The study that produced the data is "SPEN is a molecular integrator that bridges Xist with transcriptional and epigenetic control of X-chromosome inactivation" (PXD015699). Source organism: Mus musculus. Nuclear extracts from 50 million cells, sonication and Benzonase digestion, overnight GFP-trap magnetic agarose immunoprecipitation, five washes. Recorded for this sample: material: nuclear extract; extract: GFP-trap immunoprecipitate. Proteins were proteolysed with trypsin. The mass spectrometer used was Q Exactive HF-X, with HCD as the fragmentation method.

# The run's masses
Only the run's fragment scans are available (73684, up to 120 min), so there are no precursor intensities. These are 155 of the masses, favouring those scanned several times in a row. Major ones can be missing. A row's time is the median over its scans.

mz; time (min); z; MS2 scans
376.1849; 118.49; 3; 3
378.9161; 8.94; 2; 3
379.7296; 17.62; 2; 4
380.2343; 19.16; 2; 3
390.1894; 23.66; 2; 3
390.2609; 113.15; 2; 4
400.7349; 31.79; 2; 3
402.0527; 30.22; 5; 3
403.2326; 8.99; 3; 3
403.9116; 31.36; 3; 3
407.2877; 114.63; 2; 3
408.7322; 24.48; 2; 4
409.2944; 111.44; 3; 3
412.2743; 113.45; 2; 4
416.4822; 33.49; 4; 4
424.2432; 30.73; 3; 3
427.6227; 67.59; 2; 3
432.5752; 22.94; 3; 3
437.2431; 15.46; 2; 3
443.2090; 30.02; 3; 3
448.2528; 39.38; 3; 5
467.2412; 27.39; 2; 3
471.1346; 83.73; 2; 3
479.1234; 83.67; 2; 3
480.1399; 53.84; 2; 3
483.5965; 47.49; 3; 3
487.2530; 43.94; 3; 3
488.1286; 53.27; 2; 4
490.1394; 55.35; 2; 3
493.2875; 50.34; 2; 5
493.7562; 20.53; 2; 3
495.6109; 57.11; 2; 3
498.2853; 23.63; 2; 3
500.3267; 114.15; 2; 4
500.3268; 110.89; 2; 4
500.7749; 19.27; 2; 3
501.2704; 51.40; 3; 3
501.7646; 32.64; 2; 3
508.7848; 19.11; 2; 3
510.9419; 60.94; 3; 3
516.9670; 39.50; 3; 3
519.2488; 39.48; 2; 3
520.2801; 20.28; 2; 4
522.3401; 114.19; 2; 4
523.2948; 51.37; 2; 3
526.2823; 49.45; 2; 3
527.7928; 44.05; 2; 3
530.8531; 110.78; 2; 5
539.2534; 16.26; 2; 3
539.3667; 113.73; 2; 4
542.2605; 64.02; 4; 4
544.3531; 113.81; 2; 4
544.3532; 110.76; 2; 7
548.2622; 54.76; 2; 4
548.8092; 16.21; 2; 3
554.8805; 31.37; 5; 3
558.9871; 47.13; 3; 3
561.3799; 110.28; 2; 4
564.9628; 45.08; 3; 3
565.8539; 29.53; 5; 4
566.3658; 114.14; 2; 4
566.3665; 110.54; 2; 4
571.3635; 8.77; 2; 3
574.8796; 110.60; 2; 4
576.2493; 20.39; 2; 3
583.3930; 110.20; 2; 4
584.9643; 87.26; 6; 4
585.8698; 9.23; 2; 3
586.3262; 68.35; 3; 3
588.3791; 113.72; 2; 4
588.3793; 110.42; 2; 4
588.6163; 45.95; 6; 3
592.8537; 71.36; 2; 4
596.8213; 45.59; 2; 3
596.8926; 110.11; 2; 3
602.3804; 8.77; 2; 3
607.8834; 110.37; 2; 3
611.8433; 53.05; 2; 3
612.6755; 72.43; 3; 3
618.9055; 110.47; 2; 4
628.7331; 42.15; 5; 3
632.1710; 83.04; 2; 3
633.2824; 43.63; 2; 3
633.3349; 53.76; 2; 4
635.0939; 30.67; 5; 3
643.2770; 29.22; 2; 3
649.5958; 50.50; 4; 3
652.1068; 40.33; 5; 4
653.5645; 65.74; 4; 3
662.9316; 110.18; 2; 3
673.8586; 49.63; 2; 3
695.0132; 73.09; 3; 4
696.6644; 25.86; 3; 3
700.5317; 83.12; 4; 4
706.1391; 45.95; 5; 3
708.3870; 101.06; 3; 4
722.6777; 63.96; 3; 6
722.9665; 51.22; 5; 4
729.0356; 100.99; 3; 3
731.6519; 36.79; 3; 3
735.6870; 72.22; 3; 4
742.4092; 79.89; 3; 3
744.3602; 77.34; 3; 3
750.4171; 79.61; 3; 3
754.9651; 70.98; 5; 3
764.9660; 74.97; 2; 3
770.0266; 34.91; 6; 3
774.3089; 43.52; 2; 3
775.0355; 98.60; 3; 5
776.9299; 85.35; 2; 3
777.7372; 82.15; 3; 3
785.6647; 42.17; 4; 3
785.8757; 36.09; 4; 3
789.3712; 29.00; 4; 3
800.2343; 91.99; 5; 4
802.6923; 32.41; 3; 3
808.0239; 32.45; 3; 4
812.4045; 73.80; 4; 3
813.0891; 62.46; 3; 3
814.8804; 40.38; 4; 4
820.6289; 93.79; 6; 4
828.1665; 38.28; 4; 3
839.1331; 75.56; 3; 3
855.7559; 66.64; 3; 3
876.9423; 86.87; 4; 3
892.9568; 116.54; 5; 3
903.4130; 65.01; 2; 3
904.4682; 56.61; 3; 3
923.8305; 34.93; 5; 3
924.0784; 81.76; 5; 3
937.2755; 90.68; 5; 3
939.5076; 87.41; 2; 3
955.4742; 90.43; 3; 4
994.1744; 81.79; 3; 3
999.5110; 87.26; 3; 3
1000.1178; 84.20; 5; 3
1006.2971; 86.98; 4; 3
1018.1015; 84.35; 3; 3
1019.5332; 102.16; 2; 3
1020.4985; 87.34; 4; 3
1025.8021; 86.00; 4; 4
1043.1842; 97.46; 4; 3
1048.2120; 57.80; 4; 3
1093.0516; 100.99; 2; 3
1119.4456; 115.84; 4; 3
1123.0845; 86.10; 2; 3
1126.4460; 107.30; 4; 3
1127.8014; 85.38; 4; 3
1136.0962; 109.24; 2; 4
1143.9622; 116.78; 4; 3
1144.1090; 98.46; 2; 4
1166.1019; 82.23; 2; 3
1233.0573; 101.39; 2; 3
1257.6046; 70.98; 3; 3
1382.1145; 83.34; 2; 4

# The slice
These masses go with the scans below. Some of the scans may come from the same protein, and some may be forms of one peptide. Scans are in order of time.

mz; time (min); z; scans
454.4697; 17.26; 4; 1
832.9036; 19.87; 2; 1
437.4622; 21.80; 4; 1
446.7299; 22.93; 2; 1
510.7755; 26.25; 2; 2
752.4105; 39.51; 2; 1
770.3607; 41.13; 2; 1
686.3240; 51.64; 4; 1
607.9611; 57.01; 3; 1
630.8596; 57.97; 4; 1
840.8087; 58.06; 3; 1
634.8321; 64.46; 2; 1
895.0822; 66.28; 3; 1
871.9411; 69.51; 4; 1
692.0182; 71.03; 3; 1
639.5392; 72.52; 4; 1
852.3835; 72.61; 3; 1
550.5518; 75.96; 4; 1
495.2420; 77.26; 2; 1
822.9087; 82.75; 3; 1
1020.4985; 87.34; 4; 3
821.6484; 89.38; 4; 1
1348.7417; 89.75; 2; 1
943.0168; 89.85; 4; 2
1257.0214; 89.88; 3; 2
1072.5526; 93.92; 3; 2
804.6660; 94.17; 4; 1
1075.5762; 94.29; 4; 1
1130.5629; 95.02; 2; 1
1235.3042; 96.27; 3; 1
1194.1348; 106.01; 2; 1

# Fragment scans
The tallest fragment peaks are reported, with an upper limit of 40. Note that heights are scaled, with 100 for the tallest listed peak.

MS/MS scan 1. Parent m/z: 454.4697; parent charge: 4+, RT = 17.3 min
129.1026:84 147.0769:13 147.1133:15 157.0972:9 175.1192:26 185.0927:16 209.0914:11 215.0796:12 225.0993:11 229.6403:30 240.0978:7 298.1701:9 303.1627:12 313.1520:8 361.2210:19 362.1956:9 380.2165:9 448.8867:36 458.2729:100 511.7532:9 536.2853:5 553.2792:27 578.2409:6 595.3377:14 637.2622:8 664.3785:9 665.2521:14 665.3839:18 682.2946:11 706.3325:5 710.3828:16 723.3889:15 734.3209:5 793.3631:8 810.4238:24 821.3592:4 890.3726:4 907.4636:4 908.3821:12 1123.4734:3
Putative IDs: {"SSGRSCSKDPSGAHPSVR": "secure, 99%"}
What each peak is: 147.0769 = a_2 | 157.0972 = int PS-CO | 175.1192 = y_1 | 185.0927 = int PS | 229.6403 = y_4^2+ | 298.1701 = y_5^2+ | 303.1627 = y_9^3+ | 313.1520 = int PSGA | 361.2210 = y_3 | 362.1956 = y_7^2+ | 458.2729 = y_4 | 511.7532 = y_10^2+ | 578.2409 = b_6 | 595.3377 = y_5 | 723.3889 = y_7 | 793.3631 = b_8 | 810.4238 = y_8 | 890.3726 = b_9-H2O | 907.4636 = y_9 | 908.3821 = b_9

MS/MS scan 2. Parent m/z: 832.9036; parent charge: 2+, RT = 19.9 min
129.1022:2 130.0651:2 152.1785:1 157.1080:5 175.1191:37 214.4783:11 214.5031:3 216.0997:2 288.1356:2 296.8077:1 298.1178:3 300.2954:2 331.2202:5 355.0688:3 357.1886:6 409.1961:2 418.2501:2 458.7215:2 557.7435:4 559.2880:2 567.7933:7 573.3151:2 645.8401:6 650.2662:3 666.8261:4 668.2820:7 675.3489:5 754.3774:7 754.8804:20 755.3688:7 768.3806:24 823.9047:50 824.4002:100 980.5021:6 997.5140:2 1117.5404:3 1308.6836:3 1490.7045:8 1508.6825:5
Putative IDs: {"EWSQHINGASHSRR": "secure, 99%"}
What each peak is: 157.1080 = y_1-H2O | 175.1191 = y_1 | 216.0997 = int SQ | 288.1356 = a_2 | 298.1178 = b_2-H2O | 331.2202 = y_2 | 418.2501 = y_3 | 559.2880 = y_10-NH3^2+ | 567.7933 = y_10^2+ | 650.2662 = b_5-H2O | 666.8261 = y_12-NH3^2+ | 668.2820 = b_5 | 675.3489 = y_12^2+ | 768.3806 = y_13^2+ | 823.9047 = parent-H2O^2+ | 824.4002 = parent-NH3^2+ | 980.5021 = y_9-NH3 | 997.5140 = y_9 | 1117.5404 = y_10-NH3 | 1490.7045 = b_13

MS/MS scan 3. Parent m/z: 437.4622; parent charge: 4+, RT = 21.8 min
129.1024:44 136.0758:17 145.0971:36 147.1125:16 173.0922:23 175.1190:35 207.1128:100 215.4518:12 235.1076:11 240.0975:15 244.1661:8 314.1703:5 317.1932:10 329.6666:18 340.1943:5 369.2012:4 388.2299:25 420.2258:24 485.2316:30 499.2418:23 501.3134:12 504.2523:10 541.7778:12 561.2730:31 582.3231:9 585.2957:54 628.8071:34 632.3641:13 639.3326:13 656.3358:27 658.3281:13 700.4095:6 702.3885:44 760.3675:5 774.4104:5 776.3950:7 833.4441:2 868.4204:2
Putative IDs: {"SFQQSSLGRDSQGHGR": "probable, 90%"}
What each peak is: 175.1190 = y_1 | 207.1128 = a_2 | 235.1076 = b_2 | 369.2012 = y_3 | 485.2316 = y_9^2+ | 541.7778 = y_10^2+ | 585.2957 = y_11^2+ | 628.8071 = y_12^2+ | 760.3675 = b_7-H2O

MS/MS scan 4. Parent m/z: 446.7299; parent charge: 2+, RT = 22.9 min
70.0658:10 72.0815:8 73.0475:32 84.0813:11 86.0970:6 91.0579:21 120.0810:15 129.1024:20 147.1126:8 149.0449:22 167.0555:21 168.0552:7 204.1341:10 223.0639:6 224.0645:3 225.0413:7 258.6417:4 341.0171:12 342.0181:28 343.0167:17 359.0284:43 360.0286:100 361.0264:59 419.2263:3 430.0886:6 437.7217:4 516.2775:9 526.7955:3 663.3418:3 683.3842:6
Putative IDs: {"QTFPSQGK": "probable, 90%"}
What each peak is: 70.0658 = imm(P) | 84.0813 = imm(K-NH3) | 120.0810 = imm(F) | 129.1024 = y_1-H2O | 147.1126 = y_1 | 204.1341 = y_2 | 258.6417 = y_5^2+ | 419.2263 = y_4 | 437.7217 = parent-H2O^2+ | 516.2775 = y_5 | 663.3418 = y_6

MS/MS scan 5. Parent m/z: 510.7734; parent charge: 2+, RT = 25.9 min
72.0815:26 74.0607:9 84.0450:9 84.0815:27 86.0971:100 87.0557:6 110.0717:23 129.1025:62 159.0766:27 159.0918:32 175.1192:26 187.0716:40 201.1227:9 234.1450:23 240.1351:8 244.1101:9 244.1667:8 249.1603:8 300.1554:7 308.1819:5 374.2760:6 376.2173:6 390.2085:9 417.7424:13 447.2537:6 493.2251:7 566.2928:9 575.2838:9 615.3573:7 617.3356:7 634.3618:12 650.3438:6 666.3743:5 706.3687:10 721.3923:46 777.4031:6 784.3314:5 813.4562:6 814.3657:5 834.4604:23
Putative IDs: {"GEISMEKVK": "secure, 98%"}
What each peak is: 72.0815 = imm(V) | 84.0450 = imm(E-H2O) | 84.0815 = imm(K-NH3) | 86.0971 = imm(L/I) | 129.1025 = y_1-H2O | 159.0766 = a_2 | 187.0716 = b_2 | 201.1227 = int IS | 300.1554 = b_3 | 374.2760 = y_3 | 417.7424 = y_7^2+ | 617.3356 = y_5-NH3 | 634.3618 = y_5 | 721.3923 = y_6

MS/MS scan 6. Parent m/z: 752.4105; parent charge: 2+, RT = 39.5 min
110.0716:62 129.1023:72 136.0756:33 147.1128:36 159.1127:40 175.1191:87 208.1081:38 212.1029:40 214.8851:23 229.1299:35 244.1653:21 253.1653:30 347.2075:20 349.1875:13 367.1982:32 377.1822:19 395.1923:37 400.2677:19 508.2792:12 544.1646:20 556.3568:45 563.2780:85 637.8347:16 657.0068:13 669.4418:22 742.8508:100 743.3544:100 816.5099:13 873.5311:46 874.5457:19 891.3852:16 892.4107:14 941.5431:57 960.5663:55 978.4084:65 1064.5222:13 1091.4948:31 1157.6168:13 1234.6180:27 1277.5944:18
Putative IDs: {"LRGLATTLDSETAR": "probable, 90%"}
What each peak is: 175.1191 = y_1 | 229.1299 = y_2-NH3 | 253.1653 = b_2-NH3 | 347.2075 = y_3 | 563.2780 = y_5 | 941.5431 = b_9 | 1064.5222 = y_10 | 1157.6168 = b_11 | 1234.6180 = y_12

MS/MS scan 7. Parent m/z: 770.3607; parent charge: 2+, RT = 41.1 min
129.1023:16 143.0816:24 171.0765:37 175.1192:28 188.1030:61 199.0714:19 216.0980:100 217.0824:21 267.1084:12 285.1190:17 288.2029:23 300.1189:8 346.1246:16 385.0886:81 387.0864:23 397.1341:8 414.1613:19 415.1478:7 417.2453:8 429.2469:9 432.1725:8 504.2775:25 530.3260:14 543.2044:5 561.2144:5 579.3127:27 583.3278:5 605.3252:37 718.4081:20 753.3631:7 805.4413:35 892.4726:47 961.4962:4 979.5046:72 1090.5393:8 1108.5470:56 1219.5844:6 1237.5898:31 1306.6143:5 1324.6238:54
Putative IDs: {"NTSEESSSLTSELR": "secure, 99%"}
What each peak is: 175.1192 = y_1 | 188.1030 = a_2 | 199.0714 = b_2-NH3 | 216.0980 = b_2 | 217.0824 = int SE | 285.1190 = b_3-H2O | 288.2029 = y_2 | 346.1246 = int SEE | 414.1613 = b_4-H2O | 415.1478 = b_4-NH3 | 417.2453 = y_3 | 432.1725 = b_4 | 504.2775 = y_4 | 543.2044 = b_5-H2O | 561.2144 = b_5 | 605.3252 = y_5 | 718.4081 = y_6 | 805.4413 = y_7 | 892.4726 = y_8 | 961.4962 = y_9-H2O | 979.5046 = y_9 | 1090.5393 = y_10-H2O | 1108.5470 = y_10 | 1219.5844 = y_11-H2O | 1237.5898 = y_11 | 1306.6143 = y_12-H2O | 1324.6238 = y_12

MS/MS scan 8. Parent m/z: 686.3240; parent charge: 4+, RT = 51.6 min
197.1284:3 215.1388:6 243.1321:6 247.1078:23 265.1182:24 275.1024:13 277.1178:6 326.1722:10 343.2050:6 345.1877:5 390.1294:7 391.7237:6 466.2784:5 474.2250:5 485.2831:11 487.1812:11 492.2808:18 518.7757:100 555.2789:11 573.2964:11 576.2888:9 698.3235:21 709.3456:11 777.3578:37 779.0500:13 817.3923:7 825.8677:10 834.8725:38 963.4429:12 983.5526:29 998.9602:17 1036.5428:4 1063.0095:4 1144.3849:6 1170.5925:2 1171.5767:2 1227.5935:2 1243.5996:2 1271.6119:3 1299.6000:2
Putative IDs: {"EYDPLKAGSIDGTDEDPHDRAVWR": "probable, 90%"}
What each peak is: 265.1182 = a_2 | 275.1024 = b_2-H2O | 326.1722 = int DPL | 390.1294 = b_3-H2O | 487.1812 = b_4-H2O | 518.7757 = y_8^2+ | 576.2888 = y_9^2+ | 698.3235 = y_11^2+ | 777.3578 = y_13^2+ | 779.0500 = y_21^3+ | 817.3923 = y_22^3+ | 825.8677 = y_14-H2O^2+ | 834.8725 = y_14^2+ | 963.4429 = y_17^2+ | 998.9602 = y_18^2+ | 1036.5428 = y_8 | 1063.0095 = y_19^2+

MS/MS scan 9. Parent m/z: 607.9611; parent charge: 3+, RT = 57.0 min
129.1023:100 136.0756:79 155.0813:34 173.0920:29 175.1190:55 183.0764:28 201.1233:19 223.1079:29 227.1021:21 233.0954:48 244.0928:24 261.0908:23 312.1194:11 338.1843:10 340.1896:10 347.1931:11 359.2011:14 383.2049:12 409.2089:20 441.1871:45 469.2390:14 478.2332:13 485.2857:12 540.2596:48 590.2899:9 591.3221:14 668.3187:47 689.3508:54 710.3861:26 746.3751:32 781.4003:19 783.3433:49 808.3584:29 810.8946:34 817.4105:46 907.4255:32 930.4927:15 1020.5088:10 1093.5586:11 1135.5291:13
Putative IDs: {"MEPENKYLPELMAEK": "secure, 99%"}
What each peak is: 129.1023 = y_1-H2O | 136.0756 = imm(Y) | 233.0954 = a_2 | 261.0908 = b_2 | 340.1896 = int LPE | 347.1931 = y_3 | 409.2089 = y_7^2+ | 469.2390 = int PENK | 478.2332 = y_4 | 591.3221 = y_5 | 781.4003 = y_13^2+ | 817.4105 = y_7 | 930.4927 = y_8 | 1093.5586 = y_9

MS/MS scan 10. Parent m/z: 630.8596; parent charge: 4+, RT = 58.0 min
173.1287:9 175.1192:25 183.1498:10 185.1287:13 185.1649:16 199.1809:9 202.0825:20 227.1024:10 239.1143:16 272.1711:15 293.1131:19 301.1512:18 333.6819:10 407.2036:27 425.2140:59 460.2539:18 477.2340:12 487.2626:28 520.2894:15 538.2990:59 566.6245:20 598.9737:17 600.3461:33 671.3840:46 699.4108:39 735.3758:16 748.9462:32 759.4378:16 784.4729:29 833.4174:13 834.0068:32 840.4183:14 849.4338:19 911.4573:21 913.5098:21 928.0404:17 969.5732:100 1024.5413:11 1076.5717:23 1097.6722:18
Putative IDs: {"HTSVIQSTGLVSNVKPLSLVNQAK": "secure, 99%"}
What each peak is: 202.0825 = int SN | 239.1143 = b_2 | 301.1512 = int VSN | 333.6819 = b_6^2+ | 407.2036 = b_4-H2O | 425.2140 = b_4 | 460.2539 = y_4 | 520.2894 = b_5-H2O | 538.2990 = b_5 | 699.4108 = y_13^2+ | 735.3758 = b_7-H2O | 748.9462 = y_14^2+ | 759.4378 = y_7 | 834.0068 = y_16^2+ | 911.4573 = b_9 | 928.0404 = y_18^2+ | 969.5732 = y_9 | 1024.5413 = b_10 | 1097.6722 = y_10

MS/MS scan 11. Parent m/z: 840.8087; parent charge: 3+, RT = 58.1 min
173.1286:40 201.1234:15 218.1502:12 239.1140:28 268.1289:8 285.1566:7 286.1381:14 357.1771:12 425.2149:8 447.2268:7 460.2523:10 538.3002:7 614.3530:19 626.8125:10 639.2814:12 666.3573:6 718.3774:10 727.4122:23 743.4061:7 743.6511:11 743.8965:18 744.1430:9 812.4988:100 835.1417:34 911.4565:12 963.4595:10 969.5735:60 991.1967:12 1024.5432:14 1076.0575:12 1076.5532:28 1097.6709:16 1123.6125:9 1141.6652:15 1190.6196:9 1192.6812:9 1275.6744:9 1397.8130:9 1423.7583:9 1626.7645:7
The same neutral mass as scan 10, in a different charge state and at about the same time. Recurring here: that scan's b_2, b_4, b_5, b_9, b_10, y_4, y_9 and y_10.
Putative IDs: {"HTSVIQSTGLVSNVKPLSLVNQAK": "probable, 90%"}
What each peak is: 201.1234 = y_2-NH3 | 218.1502 = y_2 | 239.1140 = b_2 | 425.2149 = b_4 | 447.2268 = b_9-H2O^2+ | 460.2523 = y_4 | 538.3002 = b_5 | 666.3573 = b_6 | 835.1417 = parent-NH3^3+ | 911.4565 = b_9 | 969.5735 = y_9 | 1024.5432 = b_10 | 1097.6709 = y_10 | 1123.6125 = b_11 | 1141.6652 = y_22^2+ | 1397.8130 = y_13 | 1423.7583 = b_14

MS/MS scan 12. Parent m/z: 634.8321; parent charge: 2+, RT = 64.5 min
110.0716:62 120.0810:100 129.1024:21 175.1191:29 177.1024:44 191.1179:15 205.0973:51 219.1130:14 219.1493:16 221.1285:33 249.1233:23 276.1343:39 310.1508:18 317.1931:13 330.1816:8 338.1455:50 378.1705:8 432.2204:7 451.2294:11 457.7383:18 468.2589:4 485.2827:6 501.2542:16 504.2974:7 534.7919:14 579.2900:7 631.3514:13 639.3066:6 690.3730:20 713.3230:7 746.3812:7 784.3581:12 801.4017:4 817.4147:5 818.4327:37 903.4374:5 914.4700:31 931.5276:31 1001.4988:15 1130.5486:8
Putative IDs: {"[+42.0106]-SAHLQWMVVR": "secure, 99%"}
What each peak is: 110.0716 = imm(H) | 175.1191 = y_1 | 310.1508 = a_3 | 330.1816 = int MVV | 338.1455 = b_3 | 451.2294 = b_4 | 504.2974 = y_4 | 534.7919 = y_8^2+ | 579.2900 = b_5 | 690.3730 = y_5 | 801.4017 = y_6-NH3 | 818.4327 = y_6
Further peaks fit a co-eluting peptide: GFAFVTFESPADAKDAAR, 3+, precursor 633.98. Ions: 205.0973 = b_2 | 276.1343 = b_3 | 317.1931 = y_3 | 432.2204 = y_4 | 631.3514 = y_6 | 746.3812 = y_7 | 817.4147 = y_8 | 914.4700 = y_9 | 1001.4988 = y_10 | 1130.5486 = y_11

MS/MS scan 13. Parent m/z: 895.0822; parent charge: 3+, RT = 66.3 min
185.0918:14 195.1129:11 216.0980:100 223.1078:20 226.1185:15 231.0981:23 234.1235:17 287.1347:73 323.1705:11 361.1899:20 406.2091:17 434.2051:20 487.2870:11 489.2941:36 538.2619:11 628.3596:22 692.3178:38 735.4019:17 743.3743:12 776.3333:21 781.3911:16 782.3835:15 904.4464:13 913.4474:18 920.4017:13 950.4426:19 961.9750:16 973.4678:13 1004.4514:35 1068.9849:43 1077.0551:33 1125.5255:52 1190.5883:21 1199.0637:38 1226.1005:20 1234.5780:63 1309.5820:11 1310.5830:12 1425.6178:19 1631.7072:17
Putative IDs: {"SQAFIEMETREDAMAMVDHCLKK": "probable, 90%"}
What each peak is: 216.0980 = b_2 | 231.0981 = int ET | 287.1347 = b_3 | 406.2091 = a_4 | 434.2051 = b_4 | 628.3596 = y_5 | 1004.4514 = y_17^2+ | 1068.9849 = y_18^2+ | 1125.5255 = y_19^2+ | 1199.0637 = y_20^2+ | 1234.5780 = y_21^2+

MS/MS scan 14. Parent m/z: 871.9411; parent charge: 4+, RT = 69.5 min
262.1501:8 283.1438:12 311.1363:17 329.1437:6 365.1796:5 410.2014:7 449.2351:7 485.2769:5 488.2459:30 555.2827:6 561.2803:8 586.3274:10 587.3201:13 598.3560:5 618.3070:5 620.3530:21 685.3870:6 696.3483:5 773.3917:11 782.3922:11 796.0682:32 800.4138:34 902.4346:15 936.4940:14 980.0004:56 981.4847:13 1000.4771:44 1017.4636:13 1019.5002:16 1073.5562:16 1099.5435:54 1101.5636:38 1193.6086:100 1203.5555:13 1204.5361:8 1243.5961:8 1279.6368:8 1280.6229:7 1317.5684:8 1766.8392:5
Putative IDs: {"AGVKELSDPCVPSGSVSEEPLRSPQLSDFGLQR": "probable, 90%"}
What each peak is: 329.1437 = int PSGS | 449.2351 = b_9^2+ | 485.2769 = b_5 | 598.3560 = b_6 | 620.3530 = y_5 | 685.3870 = b_7 | 796.0682 = y_22^3+ | 800.4138 = b_8 | 936.4940 = y_16^2+ | 980.0004 = y_17^2+ | 1000.4771 = b_10 | 1099.5435 = b_11 | 1101.5636 = y_20^2+ | 1193.6086 = y_22^2+

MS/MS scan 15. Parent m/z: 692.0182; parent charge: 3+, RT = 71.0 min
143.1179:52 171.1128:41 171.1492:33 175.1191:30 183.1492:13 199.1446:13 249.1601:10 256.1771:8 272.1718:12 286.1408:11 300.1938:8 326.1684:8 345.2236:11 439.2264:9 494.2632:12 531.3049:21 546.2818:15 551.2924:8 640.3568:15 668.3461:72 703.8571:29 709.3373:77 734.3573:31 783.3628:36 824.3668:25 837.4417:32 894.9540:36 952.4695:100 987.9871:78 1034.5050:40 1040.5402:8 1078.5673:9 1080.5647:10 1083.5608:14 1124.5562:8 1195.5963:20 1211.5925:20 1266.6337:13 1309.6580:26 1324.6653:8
Putative IDs: {"VADDQELRIPLDYGWQR": "secure, 99%"}
What each peak is: 143.1179 = a_2 | 171.1128 = b_2 | 175.1191 = y_1 | 286.1408 = b_3 | 326.1684 = int PLD | 546.2818 = y_4 | 709.3373 = y_5 | 824.3668 = y_6 | 837.4417 = y_13^2+ | 894.9540 = y_14^2+ | 952.4695 = y_15^2+ | 987.9871 = y_16^2+ | 1034.5050 = y_8 | 1040.5402 = b_9

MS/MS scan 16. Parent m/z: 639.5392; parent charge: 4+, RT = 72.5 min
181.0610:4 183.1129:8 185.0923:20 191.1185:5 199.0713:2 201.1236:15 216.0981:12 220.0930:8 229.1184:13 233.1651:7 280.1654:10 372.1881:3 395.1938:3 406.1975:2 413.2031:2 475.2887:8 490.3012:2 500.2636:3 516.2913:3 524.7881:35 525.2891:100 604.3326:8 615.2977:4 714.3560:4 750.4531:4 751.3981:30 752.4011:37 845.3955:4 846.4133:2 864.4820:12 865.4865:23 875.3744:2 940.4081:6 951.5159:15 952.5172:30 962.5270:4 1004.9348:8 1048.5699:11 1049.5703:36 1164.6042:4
Compared with scan 13, the neutral mass is about 128.10 Da lighter. The peaks in common include that scan's b_2. Moved by the same mass, divided by the ion's charge: that scan's y_5 to 500.2636 (y_4 here), y_17^2+ to 940.4081 (y_16^2+ here), y_18^2+ to 1004.9348 (y_17^2+ here).
Putative IDs: {"SQAFIEMETREDAMAMVDHCLK": "probable, 90%"}
What each peak is: 199.0713 = b_2-NH3 | 216.0981 = b_2 | 500.2636 = y_4 | 615.2977 = y_5 | 714.3560 = y_6 | 845.3955 = y_7 | 940.4081 = y_16^2+ | 1004.9348 = y_17^2+
Further peaks fit a co-eluting peptide: LDPSIFESLQK, 2+, precursor 638.84. Ions: 229.1184 = b_2 | 413.2031 = b_4 | 475.2887 = y_4 | 604.3326 = y_5 | 751.3981 = y_6 | 864.4820 = y_7 | 951.5159 = y_8 | 1048.5699 = y_9

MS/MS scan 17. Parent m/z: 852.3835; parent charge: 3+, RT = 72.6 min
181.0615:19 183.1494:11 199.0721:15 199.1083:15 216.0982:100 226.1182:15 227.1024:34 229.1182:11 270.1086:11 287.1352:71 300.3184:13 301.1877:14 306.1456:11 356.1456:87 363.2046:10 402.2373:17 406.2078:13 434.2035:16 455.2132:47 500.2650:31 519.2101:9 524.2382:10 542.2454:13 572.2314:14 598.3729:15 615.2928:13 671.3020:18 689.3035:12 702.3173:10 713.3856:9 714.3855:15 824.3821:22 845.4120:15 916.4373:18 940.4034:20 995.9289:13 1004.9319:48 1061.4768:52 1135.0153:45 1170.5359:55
Same neutral mass as scan 16, in a different charge state and at about the same time. Shared peaks include that scan's b_2, y_4, y_5, y_16^2+ and y_17^2+.
Putative IDs: {"SQAFIEMETREDAMAMVDHCLK": "secure, 99%"}
What each peak is: 199.0721 = b_2-NH3 | 216.0982 = b_2 | 270.1086 = b_3-NH3 | 287.1352 = b_3 | 363.2046 = y_3 | 406.2078 = a_4 | 434.2035 = b_4 | 500.2650 = y_4 | 524.2382 = y_9^2+ | 615.2928 = y_5 | 916.4373 = y_8 | 940.4034 = y_16^2+ | 995.9289 = y_17-H2O^2+ | 1004.9319 = y_17^2+ | 1061.4768 = y_18^2+ | 1135.0153 = y_19^2+ | 1170.5359 = y_20^2+

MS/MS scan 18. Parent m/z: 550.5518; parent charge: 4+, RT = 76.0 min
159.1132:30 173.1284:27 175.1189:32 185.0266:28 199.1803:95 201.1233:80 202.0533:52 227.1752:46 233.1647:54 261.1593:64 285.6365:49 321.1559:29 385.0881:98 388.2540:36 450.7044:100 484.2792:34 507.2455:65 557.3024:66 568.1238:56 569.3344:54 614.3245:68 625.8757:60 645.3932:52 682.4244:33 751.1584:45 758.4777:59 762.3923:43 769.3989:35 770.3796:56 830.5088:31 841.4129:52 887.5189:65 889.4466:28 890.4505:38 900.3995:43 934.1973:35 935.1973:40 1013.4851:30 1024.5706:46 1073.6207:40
Putative IDs: {"PSFTHAMQLLSVEIEKIQK": "secure, 99%"}
What each peak is: 285.6365 = b_5^2+ | 321.1559 = b_6^2+ | 388.2540 = y_3 | 450.7044 = b_8^2+ | 507.2455 = b_9^2+ | 645.3932 = y_5 | 758.4777 = y_6 | 887.5189 = y_7 | 900.3995 = b_8 | 1013.4851 = b_9 | 1073.6207 = y_9

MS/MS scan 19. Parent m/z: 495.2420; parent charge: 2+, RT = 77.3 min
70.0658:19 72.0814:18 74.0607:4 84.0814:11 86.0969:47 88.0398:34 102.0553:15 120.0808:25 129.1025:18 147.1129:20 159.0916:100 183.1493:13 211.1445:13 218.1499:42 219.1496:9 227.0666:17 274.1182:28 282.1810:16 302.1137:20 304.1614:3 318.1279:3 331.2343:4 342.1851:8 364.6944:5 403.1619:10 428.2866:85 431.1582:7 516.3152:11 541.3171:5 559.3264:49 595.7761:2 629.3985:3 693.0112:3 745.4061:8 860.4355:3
Putative IDs: {"[+42.0106]-SDWMPIAK": "secure, 99%"}
What each peak is: 70.0658 = imm(P) | 84.0814 = imm(K-NH3) | 86.0969 = imm(L/I) | 88.0398 = imm(D) | 102.0553 = a_1 | 129.1025 = y_1-H2O | 147.1129 = y_1 | 159.0916 = imm(W) | 183.1493 = int PI-CO | 211.1445 = int PI | 218.1499 = y_2 | 227.0666 = b_2-H2O | 274.1182 = int DW-CO | 282.1810 = int PIA | 302.1137 = int DW | 318.1279 = int WM | 331.2343 = y_3 | 342.1851 = int MPI | 364.6944 = y_6-NH3^2+ | 403.1619 = a_3 | 428.2866 = y_4 | 431.1582 = b_3 | 559.3264 = y_5 | 745.4061 = y_6 | 860.4355 = y_7

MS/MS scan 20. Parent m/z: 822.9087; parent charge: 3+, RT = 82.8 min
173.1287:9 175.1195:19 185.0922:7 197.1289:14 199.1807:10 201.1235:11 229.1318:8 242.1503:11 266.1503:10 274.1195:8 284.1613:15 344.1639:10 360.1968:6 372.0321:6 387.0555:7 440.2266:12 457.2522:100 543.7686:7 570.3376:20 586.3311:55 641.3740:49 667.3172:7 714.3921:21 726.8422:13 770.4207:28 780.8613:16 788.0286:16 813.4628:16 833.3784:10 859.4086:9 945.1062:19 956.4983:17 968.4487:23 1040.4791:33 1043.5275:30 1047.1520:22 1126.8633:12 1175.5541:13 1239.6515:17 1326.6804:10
Putative IDs: no confident match

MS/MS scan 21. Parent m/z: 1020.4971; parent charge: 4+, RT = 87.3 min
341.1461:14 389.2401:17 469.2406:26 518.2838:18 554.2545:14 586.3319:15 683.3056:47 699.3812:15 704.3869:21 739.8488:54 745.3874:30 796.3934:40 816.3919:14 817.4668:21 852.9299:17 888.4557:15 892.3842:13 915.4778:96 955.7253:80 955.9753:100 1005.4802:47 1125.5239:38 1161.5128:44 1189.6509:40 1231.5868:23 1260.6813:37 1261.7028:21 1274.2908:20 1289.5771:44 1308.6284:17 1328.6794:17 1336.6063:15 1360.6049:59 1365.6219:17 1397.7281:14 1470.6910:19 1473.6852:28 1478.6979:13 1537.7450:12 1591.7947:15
Putative IDs: {"MEPENKYLPELM[+15.9949]AEKDSLDPSFTHAMQLLSVEIEK": "probable, 90%"}
What each peak is: 341.1461 = int PEN | 389.2401 = y_3 | 469.2406 = int PENK | 518.2838 = y_4 | 586.3319 = y_10-H2O^2+ | 699.3812 = y_12^2+ | 704.3869 = y_6 | 745.3874 = int PENKYL | 817.4668 = y_7 | 892.3842 = b_7 | 915.4778 = y_16^2+ | 1005.4802 = b_8 | 1125.5239 = b_19^2+ | 1189.6509 = y_10 | 1231.5868 = b_10 | 1260.6813 = y_11 | 1397.7281 = y_12 | 1473.6852 = b_12-H2O | 1537.7450 = y_27^2+

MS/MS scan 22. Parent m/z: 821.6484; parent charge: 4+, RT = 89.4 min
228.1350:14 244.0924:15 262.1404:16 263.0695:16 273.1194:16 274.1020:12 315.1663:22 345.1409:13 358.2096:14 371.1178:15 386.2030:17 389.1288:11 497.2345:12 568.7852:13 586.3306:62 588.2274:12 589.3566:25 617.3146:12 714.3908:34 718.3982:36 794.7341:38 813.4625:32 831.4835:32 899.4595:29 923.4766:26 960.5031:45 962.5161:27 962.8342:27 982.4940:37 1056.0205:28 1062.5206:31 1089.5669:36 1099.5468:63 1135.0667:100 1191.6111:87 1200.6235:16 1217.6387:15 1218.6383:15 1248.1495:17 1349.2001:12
Putative IDs: {"GDTDQASNILASFGLSARDLDELSRYPEDK": "probable, 90%"}
What each peak is: 228.1350 = int NI | 244.0924 = int DQ | 262.1404 = y_2 | 273.1194 = int ASN | 274.1020 = b_3 | 315.1663 = int SNI | 345.1409 = int TDQ | 371.1178 = b_4-H2O | 386.2030 = int ASNI | 389.1288 = b_4 | 568.7852 = y_9^2+ | 588.2274 = b_6 | 794.7341 = y_21^3+ | 899.4595 = y_24^3+ | 982.4940 = y_17^2+ | 1056.0205 = y_18^2+ | 1099.5468 = y_19^2+ | 1135.0667 = y_20^2+ | 1191.6111 = y_21^2+ | 1248.1495 = y_22^2+

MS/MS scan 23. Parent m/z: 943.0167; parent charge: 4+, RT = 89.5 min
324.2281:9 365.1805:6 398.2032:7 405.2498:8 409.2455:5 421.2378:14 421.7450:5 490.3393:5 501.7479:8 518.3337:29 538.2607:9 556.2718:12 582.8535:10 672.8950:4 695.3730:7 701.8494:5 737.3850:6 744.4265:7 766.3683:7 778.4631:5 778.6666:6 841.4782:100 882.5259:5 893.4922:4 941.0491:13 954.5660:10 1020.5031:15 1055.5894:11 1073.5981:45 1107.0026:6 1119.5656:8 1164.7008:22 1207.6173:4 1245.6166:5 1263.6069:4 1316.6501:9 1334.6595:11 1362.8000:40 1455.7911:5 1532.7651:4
Putative IDs: {"ASPATQPPPLLPPSTPGPDATVVGSAPTPLLPPSATAAVK": "uncertain, 60%"}
What each peak is: 324.2281 = int PLL | 398.2032 = int PATQ | 405.2498 = int PPPL | 409.2455 = int PTPL | 518.3337 = int PPPLL | 538.2607 = b_6-H2O | 556.2718 = b_6 | 582.8535 = y_12^2+ | 672.8950 = y_14-H2O^2+ | 744.4265 = y_8 | 841.4782 = y_9 | 954.5660 = y_10 | 1055.5894 = b_11-H2O | 1073.5981 = b_11 | 1164.7008 = y_12 | 1362.8000 = y_14 | 1455.7911 = b_15

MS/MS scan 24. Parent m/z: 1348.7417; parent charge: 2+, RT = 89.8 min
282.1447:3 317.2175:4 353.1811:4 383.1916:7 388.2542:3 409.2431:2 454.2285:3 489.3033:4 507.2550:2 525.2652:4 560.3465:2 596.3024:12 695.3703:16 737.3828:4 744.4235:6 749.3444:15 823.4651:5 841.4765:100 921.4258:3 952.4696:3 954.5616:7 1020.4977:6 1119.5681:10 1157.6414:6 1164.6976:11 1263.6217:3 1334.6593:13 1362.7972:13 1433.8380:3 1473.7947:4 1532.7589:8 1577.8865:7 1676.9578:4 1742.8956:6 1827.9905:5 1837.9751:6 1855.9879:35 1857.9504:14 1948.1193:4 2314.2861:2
Putative IDs: {"PPSTPGPDATVVGSAPTPLLPPSATAAVK": "probable, 90%"}
What each peak is: 282.1447 = b_3 | 317.2175 = y_3 | 353.1811 = int TPGP | 383.1916 = b_4 | 388.2542 = y_4 | 409.2431 = int PTPL | 454.2285 = int PPSAT | 489.3033 = y_5 | 525.2652 = int PPSATA | 560.3465 = y_6 | 744.4235 = y_8 | 749.3444 = b_8 | 823.4651 = y_9-H2O | 841.4765 = y_9 | 921.4258 = b_10 | 954.5616 = y_10 | 1020.4977 = b_11 | 1119.5681 = b_12 | 1157.6414 = y_25^2+ | 1164.6976 = y_12 | 1263.6217 = b_14 | 1334.6593 = b_15 | 1362.7972 = y_14 | 1433.8380 = y_15 | 1532.7589 = b_17 | 1577.8865 = y_17 | 1676.9578 = y_18 | 1742.8956 = b_19 | 1827.9905 = a_20 | 1837.9751 = b_20-H2O | 1855.9879 = b_20 | 1948.1193 = y_21 | 2314.2861 = y_25

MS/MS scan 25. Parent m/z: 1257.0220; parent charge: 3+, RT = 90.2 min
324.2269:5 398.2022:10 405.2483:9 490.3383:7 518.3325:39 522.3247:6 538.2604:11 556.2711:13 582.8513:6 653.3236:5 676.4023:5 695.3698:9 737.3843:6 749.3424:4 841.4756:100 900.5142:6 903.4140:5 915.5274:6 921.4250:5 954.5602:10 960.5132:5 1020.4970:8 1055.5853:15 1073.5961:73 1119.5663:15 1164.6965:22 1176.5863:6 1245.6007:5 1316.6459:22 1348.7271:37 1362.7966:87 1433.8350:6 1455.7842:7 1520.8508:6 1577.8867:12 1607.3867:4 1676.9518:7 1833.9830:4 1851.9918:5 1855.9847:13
Against scan 24, this peptide measures about 1072.58 Da heavier. Recurring here: that scan's y_9, y_10, y_12, y_14, y_15, y_17 and y_18. Moved by the same mass: scan 24's b_4 to 1455.7842 (b_15 here).
Putative IDs: {"ASPATQPPPLLPPSTPGPDATVVGSAPTPLLPPSATAAVK": "probable, 90%"}
What each peak is: 324.2269 = int PLL | 398.2022 = int PATQ | 405.2483 = int PPPL | 518.3325 = int PPPLL | 522.3247 = int PTPLL | 538.2604 = b_6-H2O | 556.2711 = b_6 | 582.8513 = y_12^2+ | 653.3236 = b_7 | 841.4756 = y_9 | 954.5602 = y_10 | 960.5132 = b_10 | 1055.5853 = b_11-H2O | 1073.5961 = b_11 | 1164.6965 = y_12 | 1348.7271 = y_29^2+ | 1362.7966 = y_14 | 1433.8350 = y_15 | 1455.7842 = b_15 | 1577.8867 = y_17 | 1607.3867 = y_34^2+ | 1676.9518 = y_18

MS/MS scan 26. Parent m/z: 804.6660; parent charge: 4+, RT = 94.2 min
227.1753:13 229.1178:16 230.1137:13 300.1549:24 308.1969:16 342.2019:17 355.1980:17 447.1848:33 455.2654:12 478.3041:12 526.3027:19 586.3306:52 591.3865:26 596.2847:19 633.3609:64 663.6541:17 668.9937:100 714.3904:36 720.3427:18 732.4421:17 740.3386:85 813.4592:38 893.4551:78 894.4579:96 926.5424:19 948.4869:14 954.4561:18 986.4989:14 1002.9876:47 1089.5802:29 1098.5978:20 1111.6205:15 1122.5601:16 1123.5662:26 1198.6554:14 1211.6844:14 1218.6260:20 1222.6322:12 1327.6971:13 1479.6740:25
Putative IDs: {"AGTPFFPPLLGIPPLFAPPAQNHDSSFHSR": "uncertain, 60%"}
What each peak is: 230.1137 = b_3 | 308.1969 = int PPL | 455.2654 = int FPPL | 478.3041 = int PPLLG | 526.3027 = int PPLFA | 591.3865 = int PPLLGI | 668.9937 = y_18^3+ | 720.3427 = y_6 | 740.3386 = y_13^2+ | 954.4561 = y_17^2+ | 1002.9876 = y_18^2+ | 1098.5978 = b_11 | 1211.6844 = b_12 | 1479.6740 = y_13
Further peaks fit a co-eluting peptide: LLDFGSLSNLQVTQPTVGMNFK, 3+, precursor 803.75. Ions: 227.1753 = b_2 | 342.2019 = b_3 | 596.2847 = y_5 | 893.4551 = y_8 | 1122.5601 = y_10

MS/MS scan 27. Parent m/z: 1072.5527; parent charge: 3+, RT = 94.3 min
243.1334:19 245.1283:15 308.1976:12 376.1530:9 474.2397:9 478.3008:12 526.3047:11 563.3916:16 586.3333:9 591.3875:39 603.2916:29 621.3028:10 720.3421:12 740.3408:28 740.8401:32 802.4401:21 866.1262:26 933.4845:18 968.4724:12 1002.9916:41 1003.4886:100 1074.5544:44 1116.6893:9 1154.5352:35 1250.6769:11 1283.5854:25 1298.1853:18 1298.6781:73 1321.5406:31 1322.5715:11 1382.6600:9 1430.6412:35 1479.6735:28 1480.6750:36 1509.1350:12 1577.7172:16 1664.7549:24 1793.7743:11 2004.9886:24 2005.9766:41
Putative IDs: {"AGTPFFPPLLGIPPLFAPPAQNHDSSFHSR": "uncertain, 60%"}
What each peak is: 245.1283 = y_2-NH3 | 308.1976 = int PPL | 474.2397 = b_5 | 478.3008 = int PPLLG | 526.3047 = int PPLFA | 591.3875 = int PPLLGI | 603.2916 = b_6-H2O | 621.3028 = b_6 | 720.3421 = y_6 | 740.3408 = y_13^2+ | 740.8401 = y_13^2+ 13C | 1002.9916 = y_18^2+ | 1298.1853 = y_24^2+ | 1479.6735 = y_13 | 1480.6750 = y_13 13C | 2004.9886 = y_18 | 2005.9766 = y_18 13C

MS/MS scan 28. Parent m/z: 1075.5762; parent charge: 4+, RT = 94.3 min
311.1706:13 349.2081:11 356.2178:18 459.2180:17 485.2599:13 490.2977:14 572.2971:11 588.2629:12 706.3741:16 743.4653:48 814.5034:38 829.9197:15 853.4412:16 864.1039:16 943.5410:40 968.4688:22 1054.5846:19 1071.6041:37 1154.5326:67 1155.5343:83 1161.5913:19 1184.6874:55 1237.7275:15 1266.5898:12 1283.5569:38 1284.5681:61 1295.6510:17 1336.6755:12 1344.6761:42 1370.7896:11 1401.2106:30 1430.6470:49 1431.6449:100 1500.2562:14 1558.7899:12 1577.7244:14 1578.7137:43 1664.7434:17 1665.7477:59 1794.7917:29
Putative IDs: {"LPLDNNHPNPFLTNALLGNHQPNGVIQSVIQEAPLALTTK": "probable, 90%"}
What each peak is: 349.2081 = y_3 | 743.4653 = y_7 | 814.5034 = y_8 | 829.9197 = b_15^2+ | 943.5410 = y_9 | 1054.5846 = y_10-NH3 | 1071.6041 = y_10 | 1184.6874 = y_11 | 1344.6761 = b_25^2+ | 1370.7896 = y_13 | 1500.2562 = b_28-NH3^2+
Further peaks fit a co-eluting peptide: IEIESFFEGEDFSETLTR, 2+, precursor 1075.00. Ions: 356.2178 = b_3 | 485.2599 = b_4 | 490.2977 = y_4 | 706.3741 = y_6 | 853.4412 = y_7 | 968.4688 = y_8 | 1154.5326 = y_10 | 1430.6470 = y_12 | 1664.7434 = y_14

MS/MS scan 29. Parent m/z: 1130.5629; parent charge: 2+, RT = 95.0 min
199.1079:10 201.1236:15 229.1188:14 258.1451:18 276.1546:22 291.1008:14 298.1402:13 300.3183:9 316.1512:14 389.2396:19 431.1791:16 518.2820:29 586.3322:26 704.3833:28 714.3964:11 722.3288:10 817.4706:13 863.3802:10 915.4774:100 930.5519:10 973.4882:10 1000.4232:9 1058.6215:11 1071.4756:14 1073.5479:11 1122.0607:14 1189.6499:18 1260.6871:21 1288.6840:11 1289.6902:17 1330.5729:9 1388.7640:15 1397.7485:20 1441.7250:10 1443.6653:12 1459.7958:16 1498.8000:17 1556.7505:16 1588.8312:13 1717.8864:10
Against scan 21, the neutral mass is about 1818.85 Da lighter. Shared peaks include scan 21's y_3, y_4, y_6, y_7, y_10, y_11, y_12 and y_16^2+.
Putative IDs: {"DSLDPSFTHAMQLLSVEIEK": "secure, 99%"}
What each peak is: 201.1236 = int SL | 229.1188 = int LD | 258.1451 = y_2-H2O | 276.1546 = y_2 | 298.1402 = b_3-H2O | 316.1512 = b_3 | 389.2396 = y_3 | 431.1791 = b_4 | 518.2820 = y_4 | 704.3833 = y_6 | 722.3288 = b_13^2+ | 817.4706 = y_7 | 863.3802 = b_8 | 915.4774 = y_16^2+ | 930.5519 = y_8 | 1071.4756 = b_10 | 1122.0607 = parent-NH3^2+ | 1189.6499 = y_10 | 1260.6871 = y_11 | 1330.5729 = b_12 | 1397.7485 = y_12 | 1443.6653 = b_13 | 1498.8000 = y_13 | 1556.7505 = b_14

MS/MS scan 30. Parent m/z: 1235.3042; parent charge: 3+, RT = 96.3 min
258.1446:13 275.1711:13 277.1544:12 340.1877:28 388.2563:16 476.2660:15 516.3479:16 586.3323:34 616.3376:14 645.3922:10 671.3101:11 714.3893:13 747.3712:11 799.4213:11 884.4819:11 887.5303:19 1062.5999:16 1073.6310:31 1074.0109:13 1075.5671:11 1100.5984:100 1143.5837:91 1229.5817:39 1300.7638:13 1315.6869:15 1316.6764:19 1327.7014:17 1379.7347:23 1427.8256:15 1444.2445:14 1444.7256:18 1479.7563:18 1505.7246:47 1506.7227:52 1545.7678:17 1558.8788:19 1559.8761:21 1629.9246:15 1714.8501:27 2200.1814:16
Against scan 18, the neutral mass is about 1504.71 Da heavier. Recurring here: that scan's y_3, y_5, y_7 and y_9.
Putative IDs: {"YLPELMAEKDSLDPSFTHAMQLLSVEIEKIQK": "probable, 90%"}
What each peak is: 258.1446 = y_2-NH3 | 275.1711 = y_2 | 277.1544 = b_2 | 340.1877 = int LPE | 388.2563 = y_3 | 516.3479 = y_4 | 616.3376 = b_5 | 645.3922 = y_5 | 671.3101 = int PELMAE | 747.3712 = b_6 | 887.5303 = y_7 | 1073.6310 = y_9 | 1075.5671 = b_9 | 1427.8256 = y_12 | 1505.7246 = b_13 | 1506.7227 = b_13 13C | 1558.8788 = y_13 | 1559.8761 = y_13 13C | 1629.9246 = y_14

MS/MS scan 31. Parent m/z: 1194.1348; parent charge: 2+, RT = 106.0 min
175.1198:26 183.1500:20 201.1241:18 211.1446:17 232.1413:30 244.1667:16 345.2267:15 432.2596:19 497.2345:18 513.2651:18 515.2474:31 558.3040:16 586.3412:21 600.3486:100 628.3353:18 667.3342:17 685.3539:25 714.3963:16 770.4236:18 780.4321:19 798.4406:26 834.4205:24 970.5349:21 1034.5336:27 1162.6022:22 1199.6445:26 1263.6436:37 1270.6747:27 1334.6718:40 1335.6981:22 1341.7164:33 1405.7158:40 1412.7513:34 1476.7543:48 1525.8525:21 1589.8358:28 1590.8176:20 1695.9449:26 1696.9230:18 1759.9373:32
Putative IDs: {"DLSAAGIGLLAAATQSLSM[+15.9949]PASLGR": "secure, 99%"}
What each peak is: 175.1198 = y_1 | 201.1241 = a_2 | 232.1413 = y_2 | 345.2267 = y_3 | 432.2596 = y_4 | 497.2345 = b_6-H2O | 515.2474 = b_6 | 600.3486 = y_6 | 628.3353 = b_7 | 685.3539 = b_8 | 770.4236 = y_8-CH4SO | 780.4321 = b_9-H2O | 798.4406 = b_9 | 834.4205 = y_8 | 970.5349 = y_10-CH4SO | 1034.5336 = y_10 | 1162.6022 = y_11 | 1199.6445 = y_12-CH4SO | 1263.6436 = y_12 | 1270.6747 = y_13-CH4SO | 1334.6718 = y_13 | 1341.7164 = y_14-CH4SO | 1405.7158 = y_14 | 1412.7513 = y_15-CH4SO | 1476.7543 = y_15 | 1589.8358 = y_16 | 1695.9449 = y_18-CH4SO | 1759.9373 = y_18

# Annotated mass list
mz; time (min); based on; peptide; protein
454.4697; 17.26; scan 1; SSGRSCSKDPSGAHPSVR; Khdrbs1
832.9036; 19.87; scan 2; EWSQHINGASHSRR; Matr3
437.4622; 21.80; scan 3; SFQQSSLGRDSQGHGR; Matr3
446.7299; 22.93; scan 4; QTFPSQGK; Baz2b
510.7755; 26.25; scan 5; GEISMEKVK; Mfap1a
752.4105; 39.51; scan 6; LRGLATTLDSETAR; Ska3
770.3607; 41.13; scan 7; NTSEESSSLTSELR; Baz2b
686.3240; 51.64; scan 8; EYDPLKAGSIDGTDEDPHDRAVWR; Snrnp35
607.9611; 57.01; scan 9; MEPENKYLPELMAEK; Khdrbs1
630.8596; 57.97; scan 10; HTSVIQSTGLVSNVKPLSLVNQAK; Baz2b
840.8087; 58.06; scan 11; HTSVIQSTGLVSNVKPLSLVNQAK; Baz2b
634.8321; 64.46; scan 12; [+42.0106]-SAHLQWMVVR; Rpl28
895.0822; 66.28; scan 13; SQAFIEMETREDAMAMVDHCLKK; Matr3
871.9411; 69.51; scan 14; AGVKELSDPCVPSGSVSEEPLRSPQLSDFGLQR; Ska3
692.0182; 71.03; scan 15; VADDQELRIPLDYGWQR; Baz2b
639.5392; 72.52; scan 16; SQAFIEMETREDAMAMVDHCLK; Matr3
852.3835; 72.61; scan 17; SQAFIEMETREDAMAMVDHCLK; Matr3
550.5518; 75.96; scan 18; PSFTHAMQLLSVEIEKIQK; Khdrbs1
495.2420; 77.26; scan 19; [+42.0106]-SDWMPIAK; Snrnp35
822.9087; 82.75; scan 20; not assigned; -
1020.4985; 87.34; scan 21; MEPENKYLPELM[+15.9949]AEKDSLDPSFTHAMQLLSVEIEK; Khdrbs1
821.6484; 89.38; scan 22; GDTDQASNILASFGLSARDLDELSRYPEDK; Matr3
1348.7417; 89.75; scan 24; PPSTPGPDATVVGSAPTPLLPPSATAAVK; Khdrbs1
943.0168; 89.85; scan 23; ASPATQPPPLLPPSTPGPDATVVGSAPTPLLPPSATAAVK (uncertain); Khdrbs1, if the peptide is right
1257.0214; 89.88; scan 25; ASPATQPPPLLPPSTPGPDATVVGSAPTPLLPPSATAAVK; Khdrbs1
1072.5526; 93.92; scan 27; AGTPFFPPLLGIPPLFAPPAQNHDSSFHSR (uncertain); Baz2b, if the peptide is right
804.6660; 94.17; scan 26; AGTPFFPPLLGIPPLFAPPAQNHDSSFHSR (uncertain); Baz2b, if the peptide is right
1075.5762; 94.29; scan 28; LPLDNNHPNPFLTNALLGNHQPNGVIQSVIQEAPLALTTK; Baz2b
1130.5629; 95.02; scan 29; DSLDPSFTHAMQLLSVEIEK; Khdrbs1
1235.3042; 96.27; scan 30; YLPELMAEKDSLDPSFTHAMQLLSVEIEKIQK; Khdrbs1
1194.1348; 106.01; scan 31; DLSAAGIGLLAAATQSLSM[+15.9949]PASLGR; Matr3

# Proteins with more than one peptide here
- Scans 1, 9, 18, 21, 24, 25, 29 and 30: 8 peptides of KH domain-containing, RNA-binding, signal transduction-associated protein 1 (Khdrbs1, Q60749). These scans cover residues 14-31 and 57-134 of its 443 residues. Scan 23 may belong here too.
- Scans 2, 3, 13, 16, 17, 22 and 31: 6 peptides of Matrin-3 (Matr3, Q8K310). These scans cover residues 4-44, 103-132, 305-318 and 533-555 of its 846 residues.
- Scans 4, 7, 10, 11, 15 and 28: 5 peptides of Bromodomain adjacent to zinc finger domain protein 2B (Baz2b, A2AUY4). These scans cover residues 324-347, 368-381, 389-396, 426-465 and 690-706 of its 2123 residues. Scans 26 and 27 may belong here too.
- Scans 6 and 14: 2 peptides of SKA complex subunit 3 (Ska3, Q8C263). These scans cover residues 11-24 and 132-164 of its 411 residues.
- Scans 8 and 19: 2 peptides of U11/U12 small nuclear ribonucleoprotein 35 kDa protein (Snrnp35, Q9D384). These scans cover residues 2-33 of its 244 residues.